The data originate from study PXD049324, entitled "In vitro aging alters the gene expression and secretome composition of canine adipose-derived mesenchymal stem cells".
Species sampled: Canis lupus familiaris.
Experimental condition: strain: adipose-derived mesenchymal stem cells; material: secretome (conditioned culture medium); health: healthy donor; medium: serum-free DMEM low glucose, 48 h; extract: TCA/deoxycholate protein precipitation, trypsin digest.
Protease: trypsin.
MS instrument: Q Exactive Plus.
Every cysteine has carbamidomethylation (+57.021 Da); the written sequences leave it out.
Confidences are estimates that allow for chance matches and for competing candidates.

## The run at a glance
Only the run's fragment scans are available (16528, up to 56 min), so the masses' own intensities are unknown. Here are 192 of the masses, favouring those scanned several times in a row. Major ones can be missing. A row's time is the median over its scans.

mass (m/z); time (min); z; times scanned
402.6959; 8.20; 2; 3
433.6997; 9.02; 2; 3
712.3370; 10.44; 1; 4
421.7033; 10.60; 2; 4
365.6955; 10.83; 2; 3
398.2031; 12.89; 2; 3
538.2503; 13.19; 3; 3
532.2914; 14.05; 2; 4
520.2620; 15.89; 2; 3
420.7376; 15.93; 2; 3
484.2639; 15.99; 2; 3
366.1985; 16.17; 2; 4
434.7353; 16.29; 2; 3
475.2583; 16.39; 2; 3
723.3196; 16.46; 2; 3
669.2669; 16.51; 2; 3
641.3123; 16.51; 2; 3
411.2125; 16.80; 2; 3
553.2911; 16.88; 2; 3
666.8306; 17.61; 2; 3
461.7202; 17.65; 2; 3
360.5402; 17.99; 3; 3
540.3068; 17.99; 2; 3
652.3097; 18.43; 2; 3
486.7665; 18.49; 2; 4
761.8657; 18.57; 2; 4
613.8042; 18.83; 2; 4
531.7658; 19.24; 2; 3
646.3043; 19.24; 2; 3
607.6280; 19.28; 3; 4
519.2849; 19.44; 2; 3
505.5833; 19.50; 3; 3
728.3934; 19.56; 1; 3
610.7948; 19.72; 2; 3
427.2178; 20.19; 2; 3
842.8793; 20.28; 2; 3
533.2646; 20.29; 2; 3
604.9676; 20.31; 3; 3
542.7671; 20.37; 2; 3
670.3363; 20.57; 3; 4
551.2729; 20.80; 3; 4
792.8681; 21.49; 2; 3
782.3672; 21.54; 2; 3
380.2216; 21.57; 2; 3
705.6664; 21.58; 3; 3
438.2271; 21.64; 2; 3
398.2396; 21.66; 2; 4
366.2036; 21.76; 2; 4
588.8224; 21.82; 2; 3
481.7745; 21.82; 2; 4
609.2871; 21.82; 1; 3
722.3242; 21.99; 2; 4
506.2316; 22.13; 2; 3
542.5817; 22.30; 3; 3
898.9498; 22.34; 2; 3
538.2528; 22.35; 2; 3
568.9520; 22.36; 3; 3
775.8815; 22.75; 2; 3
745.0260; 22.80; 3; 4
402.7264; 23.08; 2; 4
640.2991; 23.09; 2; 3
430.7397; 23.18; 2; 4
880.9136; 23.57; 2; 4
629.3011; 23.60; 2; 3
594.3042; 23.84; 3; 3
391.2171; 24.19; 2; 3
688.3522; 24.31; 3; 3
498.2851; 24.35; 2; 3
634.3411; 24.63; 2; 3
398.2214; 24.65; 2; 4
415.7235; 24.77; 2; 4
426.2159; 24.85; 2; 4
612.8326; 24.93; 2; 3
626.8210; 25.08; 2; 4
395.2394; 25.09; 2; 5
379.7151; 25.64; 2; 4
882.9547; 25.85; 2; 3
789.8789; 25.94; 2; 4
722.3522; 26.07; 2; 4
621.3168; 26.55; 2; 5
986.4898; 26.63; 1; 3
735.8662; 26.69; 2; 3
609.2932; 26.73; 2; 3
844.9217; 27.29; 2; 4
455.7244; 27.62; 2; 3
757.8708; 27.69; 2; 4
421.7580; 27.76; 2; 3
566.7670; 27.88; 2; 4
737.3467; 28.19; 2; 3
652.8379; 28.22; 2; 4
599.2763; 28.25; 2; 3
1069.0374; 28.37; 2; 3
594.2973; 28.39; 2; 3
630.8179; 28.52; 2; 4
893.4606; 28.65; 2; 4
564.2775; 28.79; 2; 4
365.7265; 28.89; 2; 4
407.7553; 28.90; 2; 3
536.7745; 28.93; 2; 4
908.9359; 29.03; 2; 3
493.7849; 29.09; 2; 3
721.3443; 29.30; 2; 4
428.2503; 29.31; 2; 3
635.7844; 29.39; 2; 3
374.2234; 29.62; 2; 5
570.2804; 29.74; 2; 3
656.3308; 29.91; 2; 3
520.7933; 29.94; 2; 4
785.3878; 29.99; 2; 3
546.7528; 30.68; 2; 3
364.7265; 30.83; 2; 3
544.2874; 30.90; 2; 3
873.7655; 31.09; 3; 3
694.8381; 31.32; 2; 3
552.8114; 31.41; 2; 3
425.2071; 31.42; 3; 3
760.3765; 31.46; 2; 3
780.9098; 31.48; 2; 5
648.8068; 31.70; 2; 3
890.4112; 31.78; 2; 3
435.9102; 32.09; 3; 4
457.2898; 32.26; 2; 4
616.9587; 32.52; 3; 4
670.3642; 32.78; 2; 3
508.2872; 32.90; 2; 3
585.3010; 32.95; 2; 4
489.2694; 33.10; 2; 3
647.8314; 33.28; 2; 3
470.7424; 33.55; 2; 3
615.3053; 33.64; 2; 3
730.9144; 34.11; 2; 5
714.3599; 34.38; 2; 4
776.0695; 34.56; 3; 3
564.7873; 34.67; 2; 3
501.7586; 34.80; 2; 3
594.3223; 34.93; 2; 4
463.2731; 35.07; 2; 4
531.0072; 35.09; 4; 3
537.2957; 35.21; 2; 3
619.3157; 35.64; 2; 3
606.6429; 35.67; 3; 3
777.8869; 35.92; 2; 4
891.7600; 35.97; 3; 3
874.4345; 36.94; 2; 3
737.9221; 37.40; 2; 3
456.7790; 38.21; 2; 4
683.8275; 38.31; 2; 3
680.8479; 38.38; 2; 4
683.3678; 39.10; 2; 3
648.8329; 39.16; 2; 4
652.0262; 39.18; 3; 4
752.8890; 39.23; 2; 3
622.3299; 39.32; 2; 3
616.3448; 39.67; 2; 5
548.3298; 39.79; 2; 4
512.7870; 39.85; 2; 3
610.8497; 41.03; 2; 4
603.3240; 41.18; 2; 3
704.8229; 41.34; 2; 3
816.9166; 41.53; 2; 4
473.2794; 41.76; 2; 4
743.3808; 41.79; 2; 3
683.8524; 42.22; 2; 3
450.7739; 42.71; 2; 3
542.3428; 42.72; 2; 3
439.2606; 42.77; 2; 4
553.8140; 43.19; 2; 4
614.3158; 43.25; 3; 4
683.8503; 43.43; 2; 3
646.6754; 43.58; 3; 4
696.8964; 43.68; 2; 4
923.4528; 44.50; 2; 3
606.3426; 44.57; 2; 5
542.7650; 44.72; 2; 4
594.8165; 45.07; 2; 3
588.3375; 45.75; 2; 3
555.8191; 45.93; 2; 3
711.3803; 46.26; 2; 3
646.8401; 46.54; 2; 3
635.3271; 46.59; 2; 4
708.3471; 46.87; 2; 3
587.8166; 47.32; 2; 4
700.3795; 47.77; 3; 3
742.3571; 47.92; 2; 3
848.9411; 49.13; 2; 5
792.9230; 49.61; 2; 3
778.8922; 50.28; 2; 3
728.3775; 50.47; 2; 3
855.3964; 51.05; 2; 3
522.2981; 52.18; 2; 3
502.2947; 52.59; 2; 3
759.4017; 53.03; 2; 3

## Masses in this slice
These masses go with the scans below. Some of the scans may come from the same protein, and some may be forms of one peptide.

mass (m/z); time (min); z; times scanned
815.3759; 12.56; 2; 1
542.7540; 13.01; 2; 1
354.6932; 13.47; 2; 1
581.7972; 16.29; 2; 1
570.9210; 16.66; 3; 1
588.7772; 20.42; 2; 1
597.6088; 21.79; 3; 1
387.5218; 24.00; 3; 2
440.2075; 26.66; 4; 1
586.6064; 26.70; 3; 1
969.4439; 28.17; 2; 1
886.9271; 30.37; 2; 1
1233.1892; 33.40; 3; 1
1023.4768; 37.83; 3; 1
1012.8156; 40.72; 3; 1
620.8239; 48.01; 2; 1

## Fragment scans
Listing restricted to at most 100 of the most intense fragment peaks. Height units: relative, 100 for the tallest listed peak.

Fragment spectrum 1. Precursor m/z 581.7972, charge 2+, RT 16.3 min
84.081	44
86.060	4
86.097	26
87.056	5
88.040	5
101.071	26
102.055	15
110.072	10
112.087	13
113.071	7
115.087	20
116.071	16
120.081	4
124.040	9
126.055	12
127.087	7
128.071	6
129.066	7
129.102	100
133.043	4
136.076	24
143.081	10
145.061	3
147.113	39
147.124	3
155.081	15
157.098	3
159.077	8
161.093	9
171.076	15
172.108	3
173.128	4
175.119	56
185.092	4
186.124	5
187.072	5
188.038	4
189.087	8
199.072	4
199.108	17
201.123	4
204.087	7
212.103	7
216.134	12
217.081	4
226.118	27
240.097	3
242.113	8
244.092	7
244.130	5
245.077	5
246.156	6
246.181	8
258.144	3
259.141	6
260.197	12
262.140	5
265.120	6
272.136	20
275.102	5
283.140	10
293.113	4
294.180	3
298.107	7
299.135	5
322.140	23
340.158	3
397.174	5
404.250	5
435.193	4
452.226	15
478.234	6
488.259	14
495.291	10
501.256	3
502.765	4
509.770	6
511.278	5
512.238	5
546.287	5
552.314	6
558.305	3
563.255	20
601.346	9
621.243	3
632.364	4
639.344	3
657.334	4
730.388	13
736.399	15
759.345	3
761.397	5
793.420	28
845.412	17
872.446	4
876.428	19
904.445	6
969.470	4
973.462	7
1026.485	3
Putative peptide: SGPQGPSGPPGPK
ID confidence: high
Other possibilities: none
From: Collagen alpha-1(I) chain (COL1A1, Q9XSJ7)
Labelled peaks:
- 147.113: y1+
- 495.291: y5+
- 552.314: y6+
- 639.344: y7+
- 736.399: y8+
- 793.420: y9+
- 509.770: y11++
- 145.061: b2+
- 242.113: b3+
- 129.102: y1-H2O+
- 904.445: y10-NH3+
- 501.256: y11-NH3++
- 84.081: imm K-NH3
- 101.071: imm Q

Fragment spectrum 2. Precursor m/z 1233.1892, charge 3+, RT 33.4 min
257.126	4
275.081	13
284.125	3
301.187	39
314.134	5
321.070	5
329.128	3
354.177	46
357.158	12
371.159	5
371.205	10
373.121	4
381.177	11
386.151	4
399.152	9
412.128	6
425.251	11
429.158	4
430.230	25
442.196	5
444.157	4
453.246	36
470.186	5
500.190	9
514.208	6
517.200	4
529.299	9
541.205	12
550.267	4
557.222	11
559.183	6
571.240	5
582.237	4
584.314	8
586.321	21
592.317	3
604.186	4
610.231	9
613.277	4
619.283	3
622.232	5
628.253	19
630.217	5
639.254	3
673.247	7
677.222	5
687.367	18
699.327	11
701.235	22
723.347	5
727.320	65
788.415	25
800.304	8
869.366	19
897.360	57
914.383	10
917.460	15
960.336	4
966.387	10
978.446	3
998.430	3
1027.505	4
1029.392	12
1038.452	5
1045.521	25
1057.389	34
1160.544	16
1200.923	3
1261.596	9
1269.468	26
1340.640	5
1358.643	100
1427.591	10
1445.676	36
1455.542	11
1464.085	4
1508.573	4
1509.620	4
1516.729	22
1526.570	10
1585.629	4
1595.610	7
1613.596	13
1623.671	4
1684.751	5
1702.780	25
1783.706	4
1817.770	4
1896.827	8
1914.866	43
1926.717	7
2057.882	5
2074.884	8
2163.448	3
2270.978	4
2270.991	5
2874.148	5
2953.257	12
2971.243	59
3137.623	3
Putative peptide: NCPGAQVPPGECCPVCPDGEASPTDQETTGVEGPK
ID confidence: very high
Other possibilities: none
From: Collagen alpha-1(I) chain (COL1A1, Q9XSJ7)
Labelled peaks:
- 301.187: y3+
- 430.230: y4+
- 529.299: y5+
- 586.321: y6+
- 687.367: y7+
- 788.415: y8+
- 917.460: y9+
- 1045.521: y10+
- 1160.544: y11+
- 1261.596: y12+
- 1358.643: y13+
- 1445.676: y14+
- 723.347: y14++
- 1516.729: y15+
- 1702.780: y17+
- 1914.866: y19+
- 2074.884: y20+
- 2270.991: y22+
- 2971.243: y28+
- 275.081: b2+
- 429.158: b4+
- 500.190: b5+
- 628.253: b6+
- 727.320: b7+
- 978.446: b10+
- 1623.671: b15+
- 1783.706: b16+
- 1027.505: y10-H2O+
- 1340.640: y13-H2O+
- 1684.751: y17-H2O+
- 2057.882: y20-NH3+
- 2953.257: y28-H2O+
- 412.128: b4-NH3+
- 699.327: a7+
- 257.126: int(GAQ)
- 284.125: int(PGE)
- 314.134: int(PTD)
- 321.070: int(CC)
- 354.177: int(PGAQ)
- 357.158: int(CPV)
- 381.177: int(PPGE)
- 386.151: int(CPGA)
- 399.152: int(PDGE)
- 442.196: int(PTDQ)
- 444.157: int(PGEC)
- 453.246: int(PGAQV)
- 470.186: int(PDGEA)
- 541.205: int(PPGEC)
- 557.222: int(PDGEAS)
- 571.240: int(PTDQE)
- 604.186: int(PGECC)
- 701.235: int(PPGECC)

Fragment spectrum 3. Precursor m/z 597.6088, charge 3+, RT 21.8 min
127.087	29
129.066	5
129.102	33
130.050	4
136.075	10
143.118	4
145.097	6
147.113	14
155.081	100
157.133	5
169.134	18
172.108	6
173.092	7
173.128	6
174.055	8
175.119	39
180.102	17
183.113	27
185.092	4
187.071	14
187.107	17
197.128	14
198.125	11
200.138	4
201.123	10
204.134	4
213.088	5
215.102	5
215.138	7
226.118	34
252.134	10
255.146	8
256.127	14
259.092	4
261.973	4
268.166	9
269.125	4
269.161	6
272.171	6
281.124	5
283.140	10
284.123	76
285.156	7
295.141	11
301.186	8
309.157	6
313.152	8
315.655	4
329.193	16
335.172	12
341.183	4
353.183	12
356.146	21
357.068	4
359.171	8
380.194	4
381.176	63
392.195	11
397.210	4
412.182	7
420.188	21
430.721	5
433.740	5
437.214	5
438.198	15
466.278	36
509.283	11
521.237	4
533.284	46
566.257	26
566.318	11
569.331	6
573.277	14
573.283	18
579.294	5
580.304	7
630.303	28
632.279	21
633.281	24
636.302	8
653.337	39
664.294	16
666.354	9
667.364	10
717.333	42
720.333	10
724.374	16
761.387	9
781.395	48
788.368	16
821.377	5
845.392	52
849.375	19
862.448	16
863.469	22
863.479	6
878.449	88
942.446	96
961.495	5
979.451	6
Putative peptide: QGPPGEPGEPGASGPM(ox)GPR
ID confidence: high
Other possibilities: QGPPGEPGEPGASGP(ox)MGPR [very low]
From: Collagen alpha-1(I) chain (COL1A1, Q9XSJ7)
Labelled peaks (first sequence):
- 175.119: y1+
- 272.171: y2+
- 329.193: y3+
- 573.283: y5+
- 630.303: y6+
- 315.655: y6++
- 717.333: y7+
- 359.171: y7++
- 788.368: y8+
- 845.392: y9+
- 942.446: y10+
- 283.140: b3+
- 380.194: b4+
- 437.214: b5+
- 566.257: b6+
- 720.333: b8+
- 849.375: b9+
- 509.283: y5-CH4SO+
- 653.337: y7-CH4SO+
- 724.374: y8-CH4SO+
- 781.395: y9-CH4SO+
- 878.449: y10-CH4SO+
- 420.188: b5-NH3+
- 255.146: a3+
- 821.377: a9+
- 226.118: int(PGA)
- 252.134: int(GPP)
- 284.123: int(PGE)
- 309.157: int(GPPG)
- 313.152: int(PGAS)
- 381.176: int(PPGE)
- 438.198: int(PGEPG)

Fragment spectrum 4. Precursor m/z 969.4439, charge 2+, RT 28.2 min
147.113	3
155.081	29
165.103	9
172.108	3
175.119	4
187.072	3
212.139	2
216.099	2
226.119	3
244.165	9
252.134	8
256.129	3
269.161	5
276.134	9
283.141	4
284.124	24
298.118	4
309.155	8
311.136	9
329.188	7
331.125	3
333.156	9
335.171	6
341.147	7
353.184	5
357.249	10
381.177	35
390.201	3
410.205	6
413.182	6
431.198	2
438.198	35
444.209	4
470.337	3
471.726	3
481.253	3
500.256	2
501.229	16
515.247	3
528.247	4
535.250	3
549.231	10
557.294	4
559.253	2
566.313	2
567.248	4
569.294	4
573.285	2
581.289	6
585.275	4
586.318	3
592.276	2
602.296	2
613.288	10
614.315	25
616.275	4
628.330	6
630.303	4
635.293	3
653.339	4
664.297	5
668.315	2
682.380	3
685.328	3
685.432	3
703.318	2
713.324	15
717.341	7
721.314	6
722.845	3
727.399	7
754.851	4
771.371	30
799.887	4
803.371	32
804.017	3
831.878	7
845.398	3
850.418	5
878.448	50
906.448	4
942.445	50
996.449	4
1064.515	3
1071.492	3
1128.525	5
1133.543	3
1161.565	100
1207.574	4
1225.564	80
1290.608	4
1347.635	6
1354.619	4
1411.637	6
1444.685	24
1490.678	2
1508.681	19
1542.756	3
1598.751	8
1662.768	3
Against scan 3, the neutral mass is about 147.07 Da heavier. Shared peaks include that scan's y1+, y3+, y5+, y6+, y7+, y9+ and y10+. Shifted by that mass: that scan's b6+ to 713.324 (b7+ here), b9+ to 996.449 (b10+ here).
Putative peptide: FQGPPGEPGEPGASGPM(ox)GPR
ID confidence: high
Other possibilities: FQGPPGEPGEPGASGP(ox)MGPR [very low]
From: Collagen alpha-1(I) chain (COL1A1, Q9XSJ7)
Labelled peaks (first sequence):
- 175.119: y1+
- 329.188: y3+
- 573.285: y5+
- 630.303: y6+
- 717.341: y7+
- 845.398: y9+
- 942.445: y10+
- 471.726: y10++
- 1071.492: y11+
- 1128.525: y12+
- 1225.564: y13+
- 613.288: y13++
- 1354.619: y14+
- 1411.637: y15+
- 1508.681: y16+
- 754.851: y16++
- 803.371: y17++
- 1662.768: y18+
- 831.878: y18++
- 276.134: b2+
- 333.156: b3+
- 713.324: b7+
- 996.449: b10+
- 653.339: y7-CH4SO+
- 878.448: y10-CH4SO+
- 1064.515: y12-CH4SO+
- 1161.565: y13-CH4SO+
- 1207.574: y13-H2O+
- 581.289: y13-CH4SO++
- 1290.608: y14-CH4SO+
- 1347.635: y15-CH4SO+
- 1444.685: y16-CH4SO+
- 1490.678: y16-H2O+
- 722.845: y16-CH4SO++
- 771.371: y17-CH4SO++
- 1598.751: y18-CH4SO+
- 799.887: y18-CH4SO++
- 413.182: b4-NH3+
- 567.248: b6-NH3+
- 685.328: a7+
- 216.099: int(GAS)
- 226.119: int(PGA)
- 252.134: int(GPP)
- 283.141: int(QGP)
- 284.124: int(PGE)
- 309.155: int(GPPG)
- 341.147: int(GEPG)
- 381.177: int(PPGE)
- 438.198: int(PGEPG)
- 535.250: int(PPGEPG)

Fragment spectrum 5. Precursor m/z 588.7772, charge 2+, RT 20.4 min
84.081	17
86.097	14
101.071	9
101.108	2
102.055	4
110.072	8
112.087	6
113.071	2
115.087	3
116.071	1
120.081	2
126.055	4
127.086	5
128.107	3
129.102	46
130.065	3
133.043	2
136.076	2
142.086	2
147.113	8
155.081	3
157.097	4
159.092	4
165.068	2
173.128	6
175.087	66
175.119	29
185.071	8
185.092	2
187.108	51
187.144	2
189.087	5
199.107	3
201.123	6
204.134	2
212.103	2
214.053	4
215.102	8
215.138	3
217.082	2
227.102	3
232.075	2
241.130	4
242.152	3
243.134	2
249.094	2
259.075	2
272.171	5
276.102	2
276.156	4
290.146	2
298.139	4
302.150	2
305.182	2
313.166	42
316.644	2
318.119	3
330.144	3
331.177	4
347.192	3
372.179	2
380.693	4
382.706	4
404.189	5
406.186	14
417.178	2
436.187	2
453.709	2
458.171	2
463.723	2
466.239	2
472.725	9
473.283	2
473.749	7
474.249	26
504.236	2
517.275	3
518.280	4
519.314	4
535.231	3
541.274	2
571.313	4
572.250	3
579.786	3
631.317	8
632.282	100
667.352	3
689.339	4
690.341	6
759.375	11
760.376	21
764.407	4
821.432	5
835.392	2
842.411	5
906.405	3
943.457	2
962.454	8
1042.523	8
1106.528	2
Putative peptide: DVW(ox)KPEACR
ID confidence: high
Other possibilities: none
From: Collagen alpha-1(I) chain (COL1A1, Q9XSJ7)
Labelled peaks:
- 175.119: y1+
- 406.186: y3+
- 535.231: y4+
- 632.282: y5+
- 316.644: y5++
- 760.376: y6+
- 380.693: y6++
- 962.454: y7+
- 215.102: b2+
- 417.178: b3+
- 842.411: b7+
- 318.119: y2-NH3+
- 372.179: y6-NH3++
- 472.725: y7-H2O++
- 187.108: a2+
- 298.139: int(PEA)
- 458.171: int(PEAC)
- 84.081: imm K-NH3
- 101.108: imm K
- 102.055: imm E
- 112.087: imm R-NH3
- 133.043: imm C(cam)
- 159.092: imm W

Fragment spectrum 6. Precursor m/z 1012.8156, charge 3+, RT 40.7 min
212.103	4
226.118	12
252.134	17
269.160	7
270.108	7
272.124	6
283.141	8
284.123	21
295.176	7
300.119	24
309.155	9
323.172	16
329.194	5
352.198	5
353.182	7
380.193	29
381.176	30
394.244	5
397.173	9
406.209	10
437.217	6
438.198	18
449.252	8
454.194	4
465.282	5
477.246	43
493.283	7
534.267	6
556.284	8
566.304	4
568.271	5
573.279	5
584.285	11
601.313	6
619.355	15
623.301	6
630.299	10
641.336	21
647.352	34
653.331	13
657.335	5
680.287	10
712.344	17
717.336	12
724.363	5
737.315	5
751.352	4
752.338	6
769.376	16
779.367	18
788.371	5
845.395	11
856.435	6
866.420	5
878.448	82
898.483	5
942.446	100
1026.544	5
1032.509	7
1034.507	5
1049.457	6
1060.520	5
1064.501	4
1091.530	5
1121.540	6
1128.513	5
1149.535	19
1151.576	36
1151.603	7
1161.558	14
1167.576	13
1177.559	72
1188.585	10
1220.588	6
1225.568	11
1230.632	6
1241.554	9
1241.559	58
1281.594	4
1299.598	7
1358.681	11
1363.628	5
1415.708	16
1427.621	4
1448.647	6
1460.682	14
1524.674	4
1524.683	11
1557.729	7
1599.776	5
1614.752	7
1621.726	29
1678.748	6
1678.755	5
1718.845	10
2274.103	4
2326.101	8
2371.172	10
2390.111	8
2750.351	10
Compared with scan 4, the neutral mass is about 1098.55 Da heavier. Recurring here: that scan's y3+, y5+, y6+, y7+, y9+, y10+ and y12+.
Putative peptide: GLPGPPGAPGPQGFQGPPGEP(ox)GEPGASGPM(ox)GPR
ID confidence: moderate
Other possibilities: GLPGPPGAPGPQGFQGPPGEP(ox)GEPGASGP(ox)MGPR [very low]
From: Collagen alpha-1(I) chain (COL1A1, Q9XSJ7), if the peptide is right
Labelled peaks (first sequence):
- 329.194: y3+
- 573.279: y5+
- 630.299: y6+
- 717.336: y7+
- 788.371: y8+
- 845.395: y9+
- 942.446: y10+
- 1128.513: y12+
- 1241.559: y13+
- 1427.621: y15+
- 1524.674: y16+
- 1621.726: y17+
- 1678.748: y18+
- 2390.111: y25+
- 647.352: b8+
- 898.483: b11+
- 1026.544: b12+
- 1230.632: b14+
- 1358.681: b15+
- 1415.708: b16+
- 566.304: y6-CH4SO+
- 878.448: y10-CH4SO+
- 1177.559: y13-CH4SO+
- 1363.628: y15-CH4SO+
- 1460.682: y16-CH4SO+
- 1557.729: y17-CH4SO+
- 1614.752: y18-CH4SO+
- 2326.101: y25-CH4SO+
- 1299.598: y28-NH3++
- 619.355: a8+
- 226.118: int(PGA)
- 252.134: int(PGP)
- 283.141: int(GPQ)
- 284.123: int(PGE)
- 300.119: int(GEP(ox))
- 309.155: int(GPPG)
- 323.172: int(PPGA)
- 380.193: int(PGPQ)
- 381.176: int(PPGE)
- 397.173: int(PGEP(ox))
- 406.209: int(PGPPG)
- 437.217: int(PGPQG)
- 454.194: int(PGEP(ox)G)
- 477.246: int(PGPPGA)
- 584.285: int(PGPQGF)

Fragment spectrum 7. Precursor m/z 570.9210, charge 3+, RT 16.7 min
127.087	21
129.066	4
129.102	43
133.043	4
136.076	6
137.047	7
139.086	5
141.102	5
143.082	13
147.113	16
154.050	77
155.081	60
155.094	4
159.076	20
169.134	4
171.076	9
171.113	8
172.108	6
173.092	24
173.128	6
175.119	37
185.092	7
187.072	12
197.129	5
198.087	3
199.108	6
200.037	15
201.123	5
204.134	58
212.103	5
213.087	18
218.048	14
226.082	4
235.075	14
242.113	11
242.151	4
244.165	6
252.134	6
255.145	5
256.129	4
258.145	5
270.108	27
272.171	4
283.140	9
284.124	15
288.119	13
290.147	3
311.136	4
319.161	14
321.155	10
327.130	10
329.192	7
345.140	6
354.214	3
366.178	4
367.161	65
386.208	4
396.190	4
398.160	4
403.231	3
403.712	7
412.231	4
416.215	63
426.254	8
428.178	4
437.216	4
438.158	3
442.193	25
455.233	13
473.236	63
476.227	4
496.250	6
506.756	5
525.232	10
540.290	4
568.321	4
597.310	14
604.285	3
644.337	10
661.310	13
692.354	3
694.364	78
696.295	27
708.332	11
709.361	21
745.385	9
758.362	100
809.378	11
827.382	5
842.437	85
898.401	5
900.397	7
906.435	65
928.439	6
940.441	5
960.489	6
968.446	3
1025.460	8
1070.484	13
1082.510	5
Putative peptide: GEPGSPGENGAPGQM(ox)GPR
ID confidence: very high
Other possibilities: none
From: Collagen alpha-1(I) chain (COL1A1, Q9XSJ7)
Labelled peaks:
- 175.119: y1+
- 272.171: y2+
- 329.192: y3+
- 476.227: y4+
- 604.285: y5+
- 661.310: y6+
- 758.362: y7+
- 187.072: b2+
- 284.124: b3+
- 428.178: b5+
- 525.232: b6+
- 255.145: y2-NH3+
- 412.231: y4-CH4SO+
- 540.290: y5-CH4SO+
- 597.310: y6-CH4SO+
- 694.364: y7-CH4SO+
- 159.076: a2+
- 256.129: a3+

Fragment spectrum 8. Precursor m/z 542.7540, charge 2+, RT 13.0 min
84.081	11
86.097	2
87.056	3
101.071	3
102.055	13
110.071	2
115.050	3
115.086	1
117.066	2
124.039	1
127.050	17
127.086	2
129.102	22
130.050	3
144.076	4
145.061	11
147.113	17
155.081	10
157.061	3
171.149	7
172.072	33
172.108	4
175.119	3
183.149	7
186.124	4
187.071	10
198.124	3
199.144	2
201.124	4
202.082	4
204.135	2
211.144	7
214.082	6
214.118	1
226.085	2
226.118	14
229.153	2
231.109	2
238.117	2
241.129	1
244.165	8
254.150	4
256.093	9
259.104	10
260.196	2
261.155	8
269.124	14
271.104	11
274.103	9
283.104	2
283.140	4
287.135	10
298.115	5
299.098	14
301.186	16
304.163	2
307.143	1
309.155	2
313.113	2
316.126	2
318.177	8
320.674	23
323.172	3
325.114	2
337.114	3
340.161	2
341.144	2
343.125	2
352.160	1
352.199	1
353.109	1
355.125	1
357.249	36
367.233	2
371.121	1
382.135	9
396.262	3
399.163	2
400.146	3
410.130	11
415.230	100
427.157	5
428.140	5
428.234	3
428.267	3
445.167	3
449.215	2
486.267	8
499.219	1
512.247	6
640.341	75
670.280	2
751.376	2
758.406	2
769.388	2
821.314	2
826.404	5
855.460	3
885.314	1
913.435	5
Putative peptide: GNSGEPGAPGNK
ID confidence: very high
Other possibilities: none
From: Collagen alpha-1(I) chain (COL1A1, Q9XSJ7)
Labelled peaks:
- 147.113: y1+
- 261.155: y2+
- 318.177: y3+
- 415.230: y4+
- 486.267: y5+
- 640.341: y7+
- 320.674: y7++
- 769.388: y8+
- 826.404: y9+
- 913.435: y10+
- 172.072: b2+
- 259.104: b3+
- 316.126: b4+
- 445.167: b5+
- 670.280: b8+
- 129.102: y1-H2O+
- 751.376: y8-H2O+
- 298.115: b4-H2O+
- 299.098: b4-NH3+
- 427.157: b5-H2O+
- 428.140: b5-NH3+
- 144.076: a2+
- 231.109: a3+
- 117.066: int(SG-CO)
- 127.050: int(SG-H2O)
- 127.086: int(PG-CO)
- 145.061: int(SG)
- 155.081: int(PG)
- 187.071: int(GE)
- 202.082: int(NS)
- 226.118: int(PGA)
- 256.093: int(SGE-H2O)
- 269.124: int(PGN)
- 274.103: int(SGE)
- 283.140: int(GAPG)
- 323.172: int(PGAP)
- 340.161: int(APGN)
- 341.144: int(GEPG)
- 84.081: imm K-NH3
- 87.056: imm N
- 102.055: imm E

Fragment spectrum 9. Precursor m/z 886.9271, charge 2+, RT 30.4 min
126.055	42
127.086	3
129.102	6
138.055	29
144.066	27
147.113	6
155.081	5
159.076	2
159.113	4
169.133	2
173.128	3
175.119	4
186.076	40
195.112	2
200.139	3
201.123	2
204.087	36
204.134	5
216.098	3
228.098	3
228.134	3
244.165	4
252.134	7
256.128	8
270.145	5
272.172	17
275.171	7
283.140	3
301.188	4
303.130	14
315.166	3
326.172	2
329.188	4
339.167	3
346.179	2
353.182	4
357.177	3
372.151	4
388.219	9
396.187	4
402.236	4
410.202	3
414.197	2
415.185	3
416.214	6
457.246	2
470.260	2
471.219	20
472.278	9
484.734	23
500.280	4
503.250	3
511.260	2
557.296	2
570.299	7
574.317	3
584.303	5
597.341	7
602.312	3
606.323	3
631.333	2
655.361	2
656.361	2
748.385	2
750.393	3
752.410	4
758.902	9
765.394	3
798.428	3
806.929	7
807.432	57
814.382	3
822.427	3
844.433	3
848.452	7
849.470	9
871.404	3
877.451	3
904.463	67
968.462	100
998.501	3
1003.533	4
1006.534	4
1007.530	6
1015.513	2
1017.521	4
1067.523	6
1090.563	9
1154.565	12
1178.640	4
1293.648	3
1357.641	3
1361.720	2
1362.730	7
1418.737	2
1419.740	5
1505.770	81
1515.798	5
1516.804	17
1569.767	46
Putative peptide: STGGISVPGPM(ox)GPSGPR, carrying O-linked sugar of composition HexNAc1 (+203.079 Da) at an undetermined site
ID confidence: high
Other possibilities: none
From: Collagen alpha-1(I) chain (COL1A1, Q9XSJ7)
Labelled peaks:
- 175.119: y1+
- 272.172: y2+
- 329.188: y3+
- 570.299: y6+
- 814.382: y8+
- 871.404: y9+
- 968.462: y10+
- 484.734: y10++
- 1067.523: y11+
- 303.130: b4+
- 416.214: b5+
- 503.250: b6+
- 602.312: b7+
- 1154.565: b13+
- 750.393: y8-CH4SO+
- 904.463: y10-CH4SO+
- 1003.533: y11-CH4SO+
- 1090.563: y12-CH4SO+
- 1418.737: y16-CH4SO+
- 228.098: b3-H2O+
- 584.303: b7-H2O+
- 388.219: a5+
- 574.317: a7+
- 138.055: HexNAc fragment
- 144.066: HexNAc fragment
- 186.076: HexNAc-H2O
- 204.087: HexNAc
- 1569.767: Y0+
- 127.086: int(PG-CO)
- 155.081: int(PG)
- 159.076: int(TG)
- 173.128: int(IS-CO)
- 201.123: int(IS)
- 216.098: int(TGG)
- 228.134: int(GGI)
- 252.134: int(PGP)
- 315.166: int(GGIS)
- 339.167: int(PSGP)

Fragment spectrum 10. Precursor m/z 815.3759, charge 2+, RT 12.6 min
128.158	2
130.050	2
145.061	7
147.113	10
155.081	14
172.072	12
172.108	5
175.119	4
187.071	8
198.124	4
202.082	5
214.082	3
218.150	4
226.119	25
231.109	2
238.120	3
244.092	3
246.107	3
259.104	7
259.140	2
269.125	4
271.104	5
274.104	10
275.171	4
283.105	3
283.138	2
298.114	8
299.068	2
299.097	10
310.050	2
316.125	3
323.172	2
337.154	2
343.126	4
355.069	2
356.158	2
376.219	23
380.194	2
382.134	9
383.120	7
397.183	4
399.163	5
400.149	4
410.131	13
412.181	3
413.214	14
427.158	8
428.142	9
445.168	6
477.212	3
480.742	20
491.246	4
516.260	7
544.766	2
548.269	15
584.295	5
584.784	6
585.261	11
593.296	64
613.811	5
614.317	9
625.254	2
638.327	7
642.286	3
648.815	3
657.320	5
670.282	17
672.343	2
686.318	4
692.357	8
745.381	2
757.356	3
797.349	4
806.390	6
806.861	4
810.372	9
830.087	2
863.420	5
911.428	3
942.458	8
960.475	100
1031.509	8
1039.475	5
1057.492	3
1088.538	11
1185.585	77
Putative peptide: unknown

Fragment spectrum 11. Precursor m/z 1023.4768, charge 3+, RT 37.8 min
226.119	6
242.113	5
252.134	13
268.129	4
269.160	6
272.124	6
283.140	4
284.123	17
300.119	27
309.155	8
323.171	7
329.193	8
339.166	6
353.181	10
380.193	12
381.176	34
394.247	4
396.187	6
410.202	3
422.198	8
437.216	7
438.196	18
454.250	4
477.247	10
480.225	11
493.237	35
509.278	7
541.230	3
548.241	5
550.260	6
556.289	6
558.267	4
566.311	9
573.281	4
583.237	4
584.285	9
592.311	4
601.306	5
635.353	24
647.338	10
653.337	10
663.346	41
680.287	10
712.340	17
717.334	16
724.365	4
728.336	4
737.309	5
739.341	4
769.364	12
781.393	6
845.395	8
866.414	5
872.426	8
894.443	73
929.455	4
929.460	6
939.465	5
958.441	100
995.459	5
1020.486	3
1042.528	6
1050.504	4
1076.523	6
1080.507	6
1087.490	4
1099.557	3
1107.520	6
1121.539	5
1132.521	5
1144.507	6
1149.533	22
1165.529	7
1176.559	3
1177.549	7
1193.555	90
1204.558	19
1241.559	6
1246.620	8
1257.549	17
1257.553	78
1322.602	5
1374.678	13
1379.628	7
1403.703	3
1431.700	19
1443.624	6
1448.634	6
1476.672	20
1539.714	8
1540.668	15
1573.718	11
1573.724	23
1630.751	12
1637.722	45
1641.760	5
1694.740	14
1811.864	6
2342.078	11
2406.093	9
Compared with scan 4, this peptide measures about 1130.54 Da heavier. Recurring here: scan 4's y3+, y5+, y7+ and y9+.
Putative peptide: GLP(ox)GPPGAPGPQGFQGPPGEP(ox)GEP(ox)GASGP(ox)MGPR
ID confidence: low
Other possibilities: GLPGPP(ox)GAPGPQGFQGPPGEP(ox)GEP(ox)GASGP(ox)MGPR [very low]
From: Collagen alpha-1(I) chain (COL1A1, Q9XSJ7), if the peptide is right
Labelled peaks (first sequence):
- 329.193: y3+
- 573.281: y5+
- 717.334: y7+
- 845.395: y9+
- 958.441: y10+
- 1087.490: y11+
- 1144.507: y12+
- 1257.553: y13+
- 1443.624: y15+
- 1540.668: y16+
- 1637.722: y17+
- 1694.740: y18+
- 2406.093: y25+
- 592.311: b7+
- 663.346: b8+
- 1042.528: b12+
- 1099.557: b13+
- 1246.620: b14+
- 1374.678: b15+
- 1431.700: b16+
- 1811.864: b20+
- 323.171: b4-H2O+
- 635.353: a8+
- 1403.703: a16+
- 226.119: int(PGA)
- 242.113: int(P(ox)GA)
- 252.134: int(GPP)
- 268.129: int(P(ox)GP)
- 283.140: int(GPQ)
- 284.123: int(PGE)
- 300.119: int(GEP(ox))
- 309.155: int(GPPG)
- 380.193: int(PGPQ)
- 381.176: int(PPGE)
- 437.216: int(PGPQG)
- 477.247: int(PPGAPG)
- 493.237: int(P(ox)GPPGA)
- 558.267: int(PQGFQ)
- 583.237: int(PGEP(ox)GE)
- 584.285: int(PGPQGF)

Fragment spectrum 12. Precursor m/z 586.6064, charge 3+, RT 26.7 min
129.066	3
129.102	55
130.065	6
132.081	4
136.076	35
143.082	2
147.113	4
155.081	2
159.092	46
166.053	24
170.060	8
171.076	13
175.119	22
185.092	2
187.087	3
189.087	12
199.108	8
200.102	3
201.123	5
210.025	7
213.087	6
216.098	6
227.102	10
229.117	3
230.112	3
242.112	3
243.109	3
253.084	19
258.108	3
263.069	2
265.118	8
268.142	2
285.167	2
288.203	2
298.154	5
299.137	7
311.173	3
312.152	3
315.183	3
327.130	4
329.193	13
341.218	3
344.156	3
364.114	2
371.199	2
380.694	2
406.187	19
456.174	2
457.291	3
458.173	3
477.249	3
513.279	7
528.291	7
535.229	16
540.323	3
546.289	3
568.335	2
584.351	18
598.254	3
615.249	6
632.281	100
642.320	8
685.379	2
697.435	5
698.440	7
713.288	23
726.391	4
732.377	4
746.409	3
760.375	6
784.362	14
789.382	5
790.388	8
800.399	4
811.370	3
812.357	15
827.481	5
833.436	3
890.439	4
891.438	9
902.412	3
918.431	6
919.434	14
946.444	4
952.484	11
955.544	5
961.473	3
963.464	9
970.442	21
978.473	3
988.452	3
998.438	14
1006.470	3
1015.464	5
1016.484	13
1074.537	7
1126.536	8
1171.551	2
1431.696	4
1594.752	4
Against scan 5, this peptide measures about 581.26 Da heavier. The peaks in common include that scan's y1+, y3+, y4+, y5+, y6+ and y6++. Shifted by that mass: that scan's b3+ to 998.438 (b7+ here).
Putative peptide: YYDRDVWKPEACR
ID confidence: very high
Other possibilities: none
From: Collagen alpha-1(I) chain (COL1A1, Q9XSJ7)
Labelled peaks:
- 175.119: y1+
- 406.187: y3+
- 535.229: y4+
- 632.281: y5+
- 760.375: y6+
- 380.694: y6++
- 946.444: y7+
- 1431.696: y11+
- 1594.752: y12+
- 327.130: b2+
- 598.254: b4+
- 713.288: b5+
- 812.357: b6+
- 998.438: b7+
- 1126.536: b8+
- 615.249: y5-NH3+
- 299.137: a2+
- 784.362: a6+
- 970.442: a7+
- 458.173: int(PEAC)
- 136.076: imm Y
- 159.092: imm W

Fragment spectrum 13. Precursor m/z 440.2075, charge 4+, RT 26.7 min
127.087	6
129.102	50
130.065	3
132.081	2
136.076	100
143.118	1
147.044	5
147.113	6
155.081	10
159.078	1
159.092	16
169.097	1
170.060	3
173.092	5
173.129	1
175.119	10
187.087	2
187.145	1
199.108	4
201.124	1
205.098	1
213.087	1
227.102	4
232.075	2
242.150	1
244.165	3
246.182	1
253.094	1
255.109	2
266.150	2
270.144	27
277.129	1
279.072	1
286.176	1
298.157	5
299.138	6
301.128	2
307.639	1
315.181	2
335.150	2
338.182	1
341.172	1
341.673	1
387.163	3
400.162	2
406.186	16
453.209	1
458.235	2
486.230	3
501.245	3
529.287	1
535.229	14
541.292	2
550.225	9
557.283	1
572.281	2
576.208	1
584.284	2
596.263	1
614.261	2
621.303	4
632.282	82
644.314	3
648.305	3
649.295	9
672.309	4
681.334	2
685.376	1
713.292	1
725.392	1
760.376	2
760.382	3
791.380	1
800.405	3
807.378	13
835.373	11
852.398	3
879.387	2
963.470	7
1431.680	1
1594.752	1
The same neutral mass as scan 12, at another charge and at about the same time. Recurring here: that scan's b5+, y1+, y3+, y4+, y5+, y6+, y11+ and y12+.
Putative peptide: YYDRDVWKPEACR
ID confidence: very high
Other possibilities: none
From: Collagen alpha-1(I) chain (COL1A1, Q9XSJ7)
Labelled peaks:
- 175.119: y1+
- 335.150: y2+
- 406.186: y3+
- 535.229: y4+
- 632.282: y5+
- 760.376: y6+
- 1431.680: y11+
- 1594.752: y12+
- 713.292: b5+
- 307.639: y5-H2O++
- 299.138: a2+
- 199.108: int(PE-CO)
- 227.102: int(PE)
- 232.075: int(AC)
- 315.181: int(WK)
- 387.163: int(DRD)
- 486.230: int(DRDV)
- 550.225: int(YDRD)
- 557.283: int(RDVW)
- 136.076: imm Y
- 159.092: imm W

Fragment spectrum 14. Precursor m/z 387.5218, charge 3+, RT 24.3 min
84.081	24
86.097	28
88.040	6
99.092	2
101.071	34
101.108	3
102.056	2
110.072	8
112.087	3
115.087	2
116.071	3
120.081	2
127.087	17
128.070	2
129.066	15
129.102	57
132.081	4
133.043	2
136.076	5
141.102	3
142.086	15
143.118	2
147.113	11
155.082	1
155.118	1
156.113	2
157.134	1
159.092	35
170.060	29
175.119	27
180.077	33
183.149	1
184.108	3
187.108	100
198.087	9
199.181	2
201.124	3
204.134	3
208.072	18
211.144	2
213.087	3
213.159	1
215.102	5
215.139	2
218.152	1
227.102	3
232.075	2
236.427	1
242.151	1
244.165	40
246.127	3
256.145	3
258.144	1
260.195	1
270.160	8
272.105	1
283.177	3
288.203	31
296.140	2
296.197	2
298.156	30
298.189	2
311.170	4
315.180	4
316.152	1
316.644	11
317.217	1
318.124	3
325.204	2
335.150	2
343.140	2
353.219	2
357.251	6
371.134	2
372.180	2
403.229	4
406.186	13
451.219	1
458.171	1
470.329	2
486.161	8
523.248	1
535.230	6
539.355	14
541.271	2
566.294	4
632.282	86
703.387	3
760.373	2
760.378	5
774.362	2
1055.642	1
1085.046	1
Against scan 5, the neutral mass is about 16.00 Da lighter. Shared peaks include that scan's b2+, y1+, y3+, y4+, y5+, y5++ and y6+.
Putative peptide: DVWKPEACR
ID confidence: very high
Other possibilities: none
From: Collagen alpha-1(I) chain (COL1A1, Q9XSJ7)
Labelled peaks:
- 175.119: y1+
- 335.150: y2+
- 406.186: y3+
- 535.230: y4+
- 632.282: y5+
- 316.644: y5++
- 760.378: y6+
- 215.102: b2+
- 318.124: y2-NH3+
- 372.180: y6-NH3++
- 88.040: a1+
- 187.108: a2+
- 458.171: int(PEAC)
- 84.081: imm K-NH3
- 101.108: imm K
- 102.056: imm E
- 112.087: imm R-NH3
- 133.043: imm C(cam)
- 159.092: imm W

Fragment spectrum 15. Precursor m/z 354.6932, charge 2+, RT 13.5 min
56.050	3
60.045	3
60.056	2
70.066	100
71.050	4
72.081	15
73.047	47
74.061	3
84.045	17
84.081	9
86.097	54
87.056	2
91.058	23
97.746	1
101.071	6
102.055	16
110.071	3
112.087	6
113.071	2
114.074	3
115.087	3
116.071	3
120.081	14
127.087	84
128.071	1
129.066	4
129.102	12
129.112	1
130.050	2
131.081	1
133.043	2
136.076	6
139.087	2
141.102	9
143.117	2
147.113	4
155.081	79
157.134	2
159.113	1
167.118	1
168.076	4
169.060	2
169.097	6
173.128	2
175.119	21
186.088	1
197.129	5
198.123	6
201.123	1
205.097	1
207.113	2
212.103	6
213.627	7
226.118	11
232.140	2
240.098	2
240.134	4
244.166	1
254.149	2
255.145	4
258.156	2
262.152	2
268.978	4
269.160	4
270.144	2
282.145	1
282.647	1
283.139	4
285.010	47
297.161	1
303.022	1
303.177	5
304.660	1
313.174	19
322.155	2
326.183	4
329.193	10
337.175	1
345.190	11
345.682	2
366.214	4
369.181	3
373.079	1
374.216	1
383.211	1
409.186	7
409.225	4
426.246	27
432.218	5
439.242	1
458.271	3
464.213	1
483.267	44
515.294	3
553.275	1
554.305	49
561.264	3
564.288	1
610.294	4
Putative peptide: GPAGPPGR
ID confidence: very high
Other possibilities: none
From: Collagen alpha-1(I) chain (COL1A1, Q9XSJ7)
Labelled peaks:
- 175.119: y1+
- 232.140: y2+
- 329.193: y3+
- 426.246: y4+
- 213.627: y4++
- 483.267: y5+
- 554.305: y6+
- 326.183: y7++
- 155.081: b2+
- 226.118: b3+
- 283.139: b4+
- 127.087: a2+
- 198.123: a3+
- 255.145: a4+
- 101.071: int(AG-CO)
- 129.066: int(AG)
- 141.102: int(PA-CO)
- 169.097: int(PA)
- 70.066: imm P
- 112.087: imm R-NH3
- 129.112: imm R

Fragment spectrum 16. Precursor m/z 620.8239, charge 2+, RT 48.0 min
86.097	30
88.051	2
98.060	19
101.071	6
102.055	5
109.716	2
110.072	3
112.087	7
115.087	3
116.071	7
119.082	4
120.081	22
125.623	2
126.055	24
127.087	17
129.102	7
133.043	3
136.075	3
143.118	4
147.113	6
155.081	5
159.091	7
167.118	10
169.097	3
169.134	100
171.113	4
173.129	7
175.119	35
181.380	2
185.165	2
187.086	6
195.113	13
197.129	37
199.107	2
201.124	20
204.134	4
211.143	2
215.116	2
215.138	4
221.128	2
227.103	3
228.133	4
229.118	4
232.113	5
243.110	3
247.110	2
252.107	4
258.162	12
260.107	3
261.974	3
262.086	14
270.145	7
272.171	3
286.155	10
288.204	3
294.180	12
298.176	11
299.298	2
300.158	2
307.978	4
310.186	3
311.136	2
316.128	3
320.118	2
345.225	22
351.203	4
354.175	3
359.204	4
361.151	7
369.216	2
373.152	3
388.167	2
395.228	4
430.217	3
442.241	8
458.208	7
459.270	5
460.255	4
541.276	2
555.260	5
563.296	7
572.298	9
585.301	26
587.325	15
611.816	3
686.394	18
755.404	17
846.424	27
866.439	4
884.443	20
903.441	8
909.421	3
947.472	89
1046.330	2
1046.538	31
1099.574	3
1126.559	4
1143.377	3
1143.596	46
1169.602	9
Putative peptide: PPVTCVQNGLR
ID confidence: very high
Other possibilities: none
From: Collagen alpha-1(I) chain (COL1A1, Q9XSJ7)
Labelled peaks:
- 175.119: y1+
- 288.204: y2+
- 345.225: y3+
- 459.270: y4+
- 587.325: y5+
- 686.394: y6+
- 846.424: y7+
- 947.472: y8+
- 1046.538: y9+
- 1143.596: y10+
- 572.298: y10++
- 195.113: b2+
- 294.180: b3+
- 395.228: b4+
- 555.260: b5+
- 442.241: y4-NH3+
- 1126.559: y10-NH3+
- 563.296: y10-H2O++
- 167.118: a2+
- 611.816: prec-H2O++
- 298.176: int(PVT)
- 361.151: int(VTC)
- 388.167: int(CVQ)
- 458.208: int(PVTC)
- 86.097: imm L/I
- 101.071: imm Q
- 112.087: imm R-NH3
- 133.043: imm C(cam)

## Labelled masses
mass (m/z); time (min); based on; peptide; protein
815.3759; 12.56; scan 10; unlabelled; -
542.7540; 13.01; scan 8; GNSGEPGAPGNK; COL1A1
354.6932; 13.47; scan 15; GPAGPPGR; COL1A1
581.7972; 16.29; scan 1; SGPQGPSGPPGPK; COL1A1
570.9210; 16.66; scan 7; GEPGSPGENGAPGQM(ox)GPR; COL1A1
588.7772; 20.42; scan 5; DVW(ox)KPEACR; COL1A1
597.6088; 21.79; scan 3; QGPPGEPGEPGASGPM(ox)GPR (site uncertain); COL1A1
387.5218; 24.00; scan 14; DVWKPEACR; COL1A1
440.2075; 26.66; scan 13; YYDRDVWKPEACR; COL1A1
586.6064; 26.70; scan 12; YYDRDVWKPEACR; COL1A1
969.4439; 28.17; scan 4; FQGPPGEPGEPGASGPM(ox)GPR (site uncertain); COL1A1
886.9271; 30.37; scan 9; STGGISVPGPM(ox)GPSGPR + O-linked sugar of composition HexNAc1 (+203.079 Da) (site open); COL1A1
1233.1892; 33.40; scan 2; NCPGAQVPPGECCPVCPDGEASPTDQETTGVEGPK; COL1A1
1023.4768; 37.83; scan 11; GLP(ox)GPPGAPGPQGFQGPPGEP(ox)GEP(ox)GASGP(ox)MGPR (uncertain); COL1A1, if the peptide is right
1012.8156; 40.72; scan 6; GLPGPPGAPGPQGFQGPPGEP(ox)GEPGASGPM(ox)GPR (uncertain); COL1A1, if the peptide is right
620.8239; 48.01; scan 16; PPVTCVQNGLR; COL1A1

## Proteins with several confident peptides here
- Scans 1, 2, 3, 4, 5, 7, 8, 9, 12, 13, 14, 15 and 16: 11 peptides of Collagen alpha-1(I) chain (COL1A1, Q9XSJ7). These scans cover residues 32-55, 76-110, 120-127, 167-183, 197-216, 283-300 and 414-438 of its 1460 residues. Scans 6 and 11 may belong here too.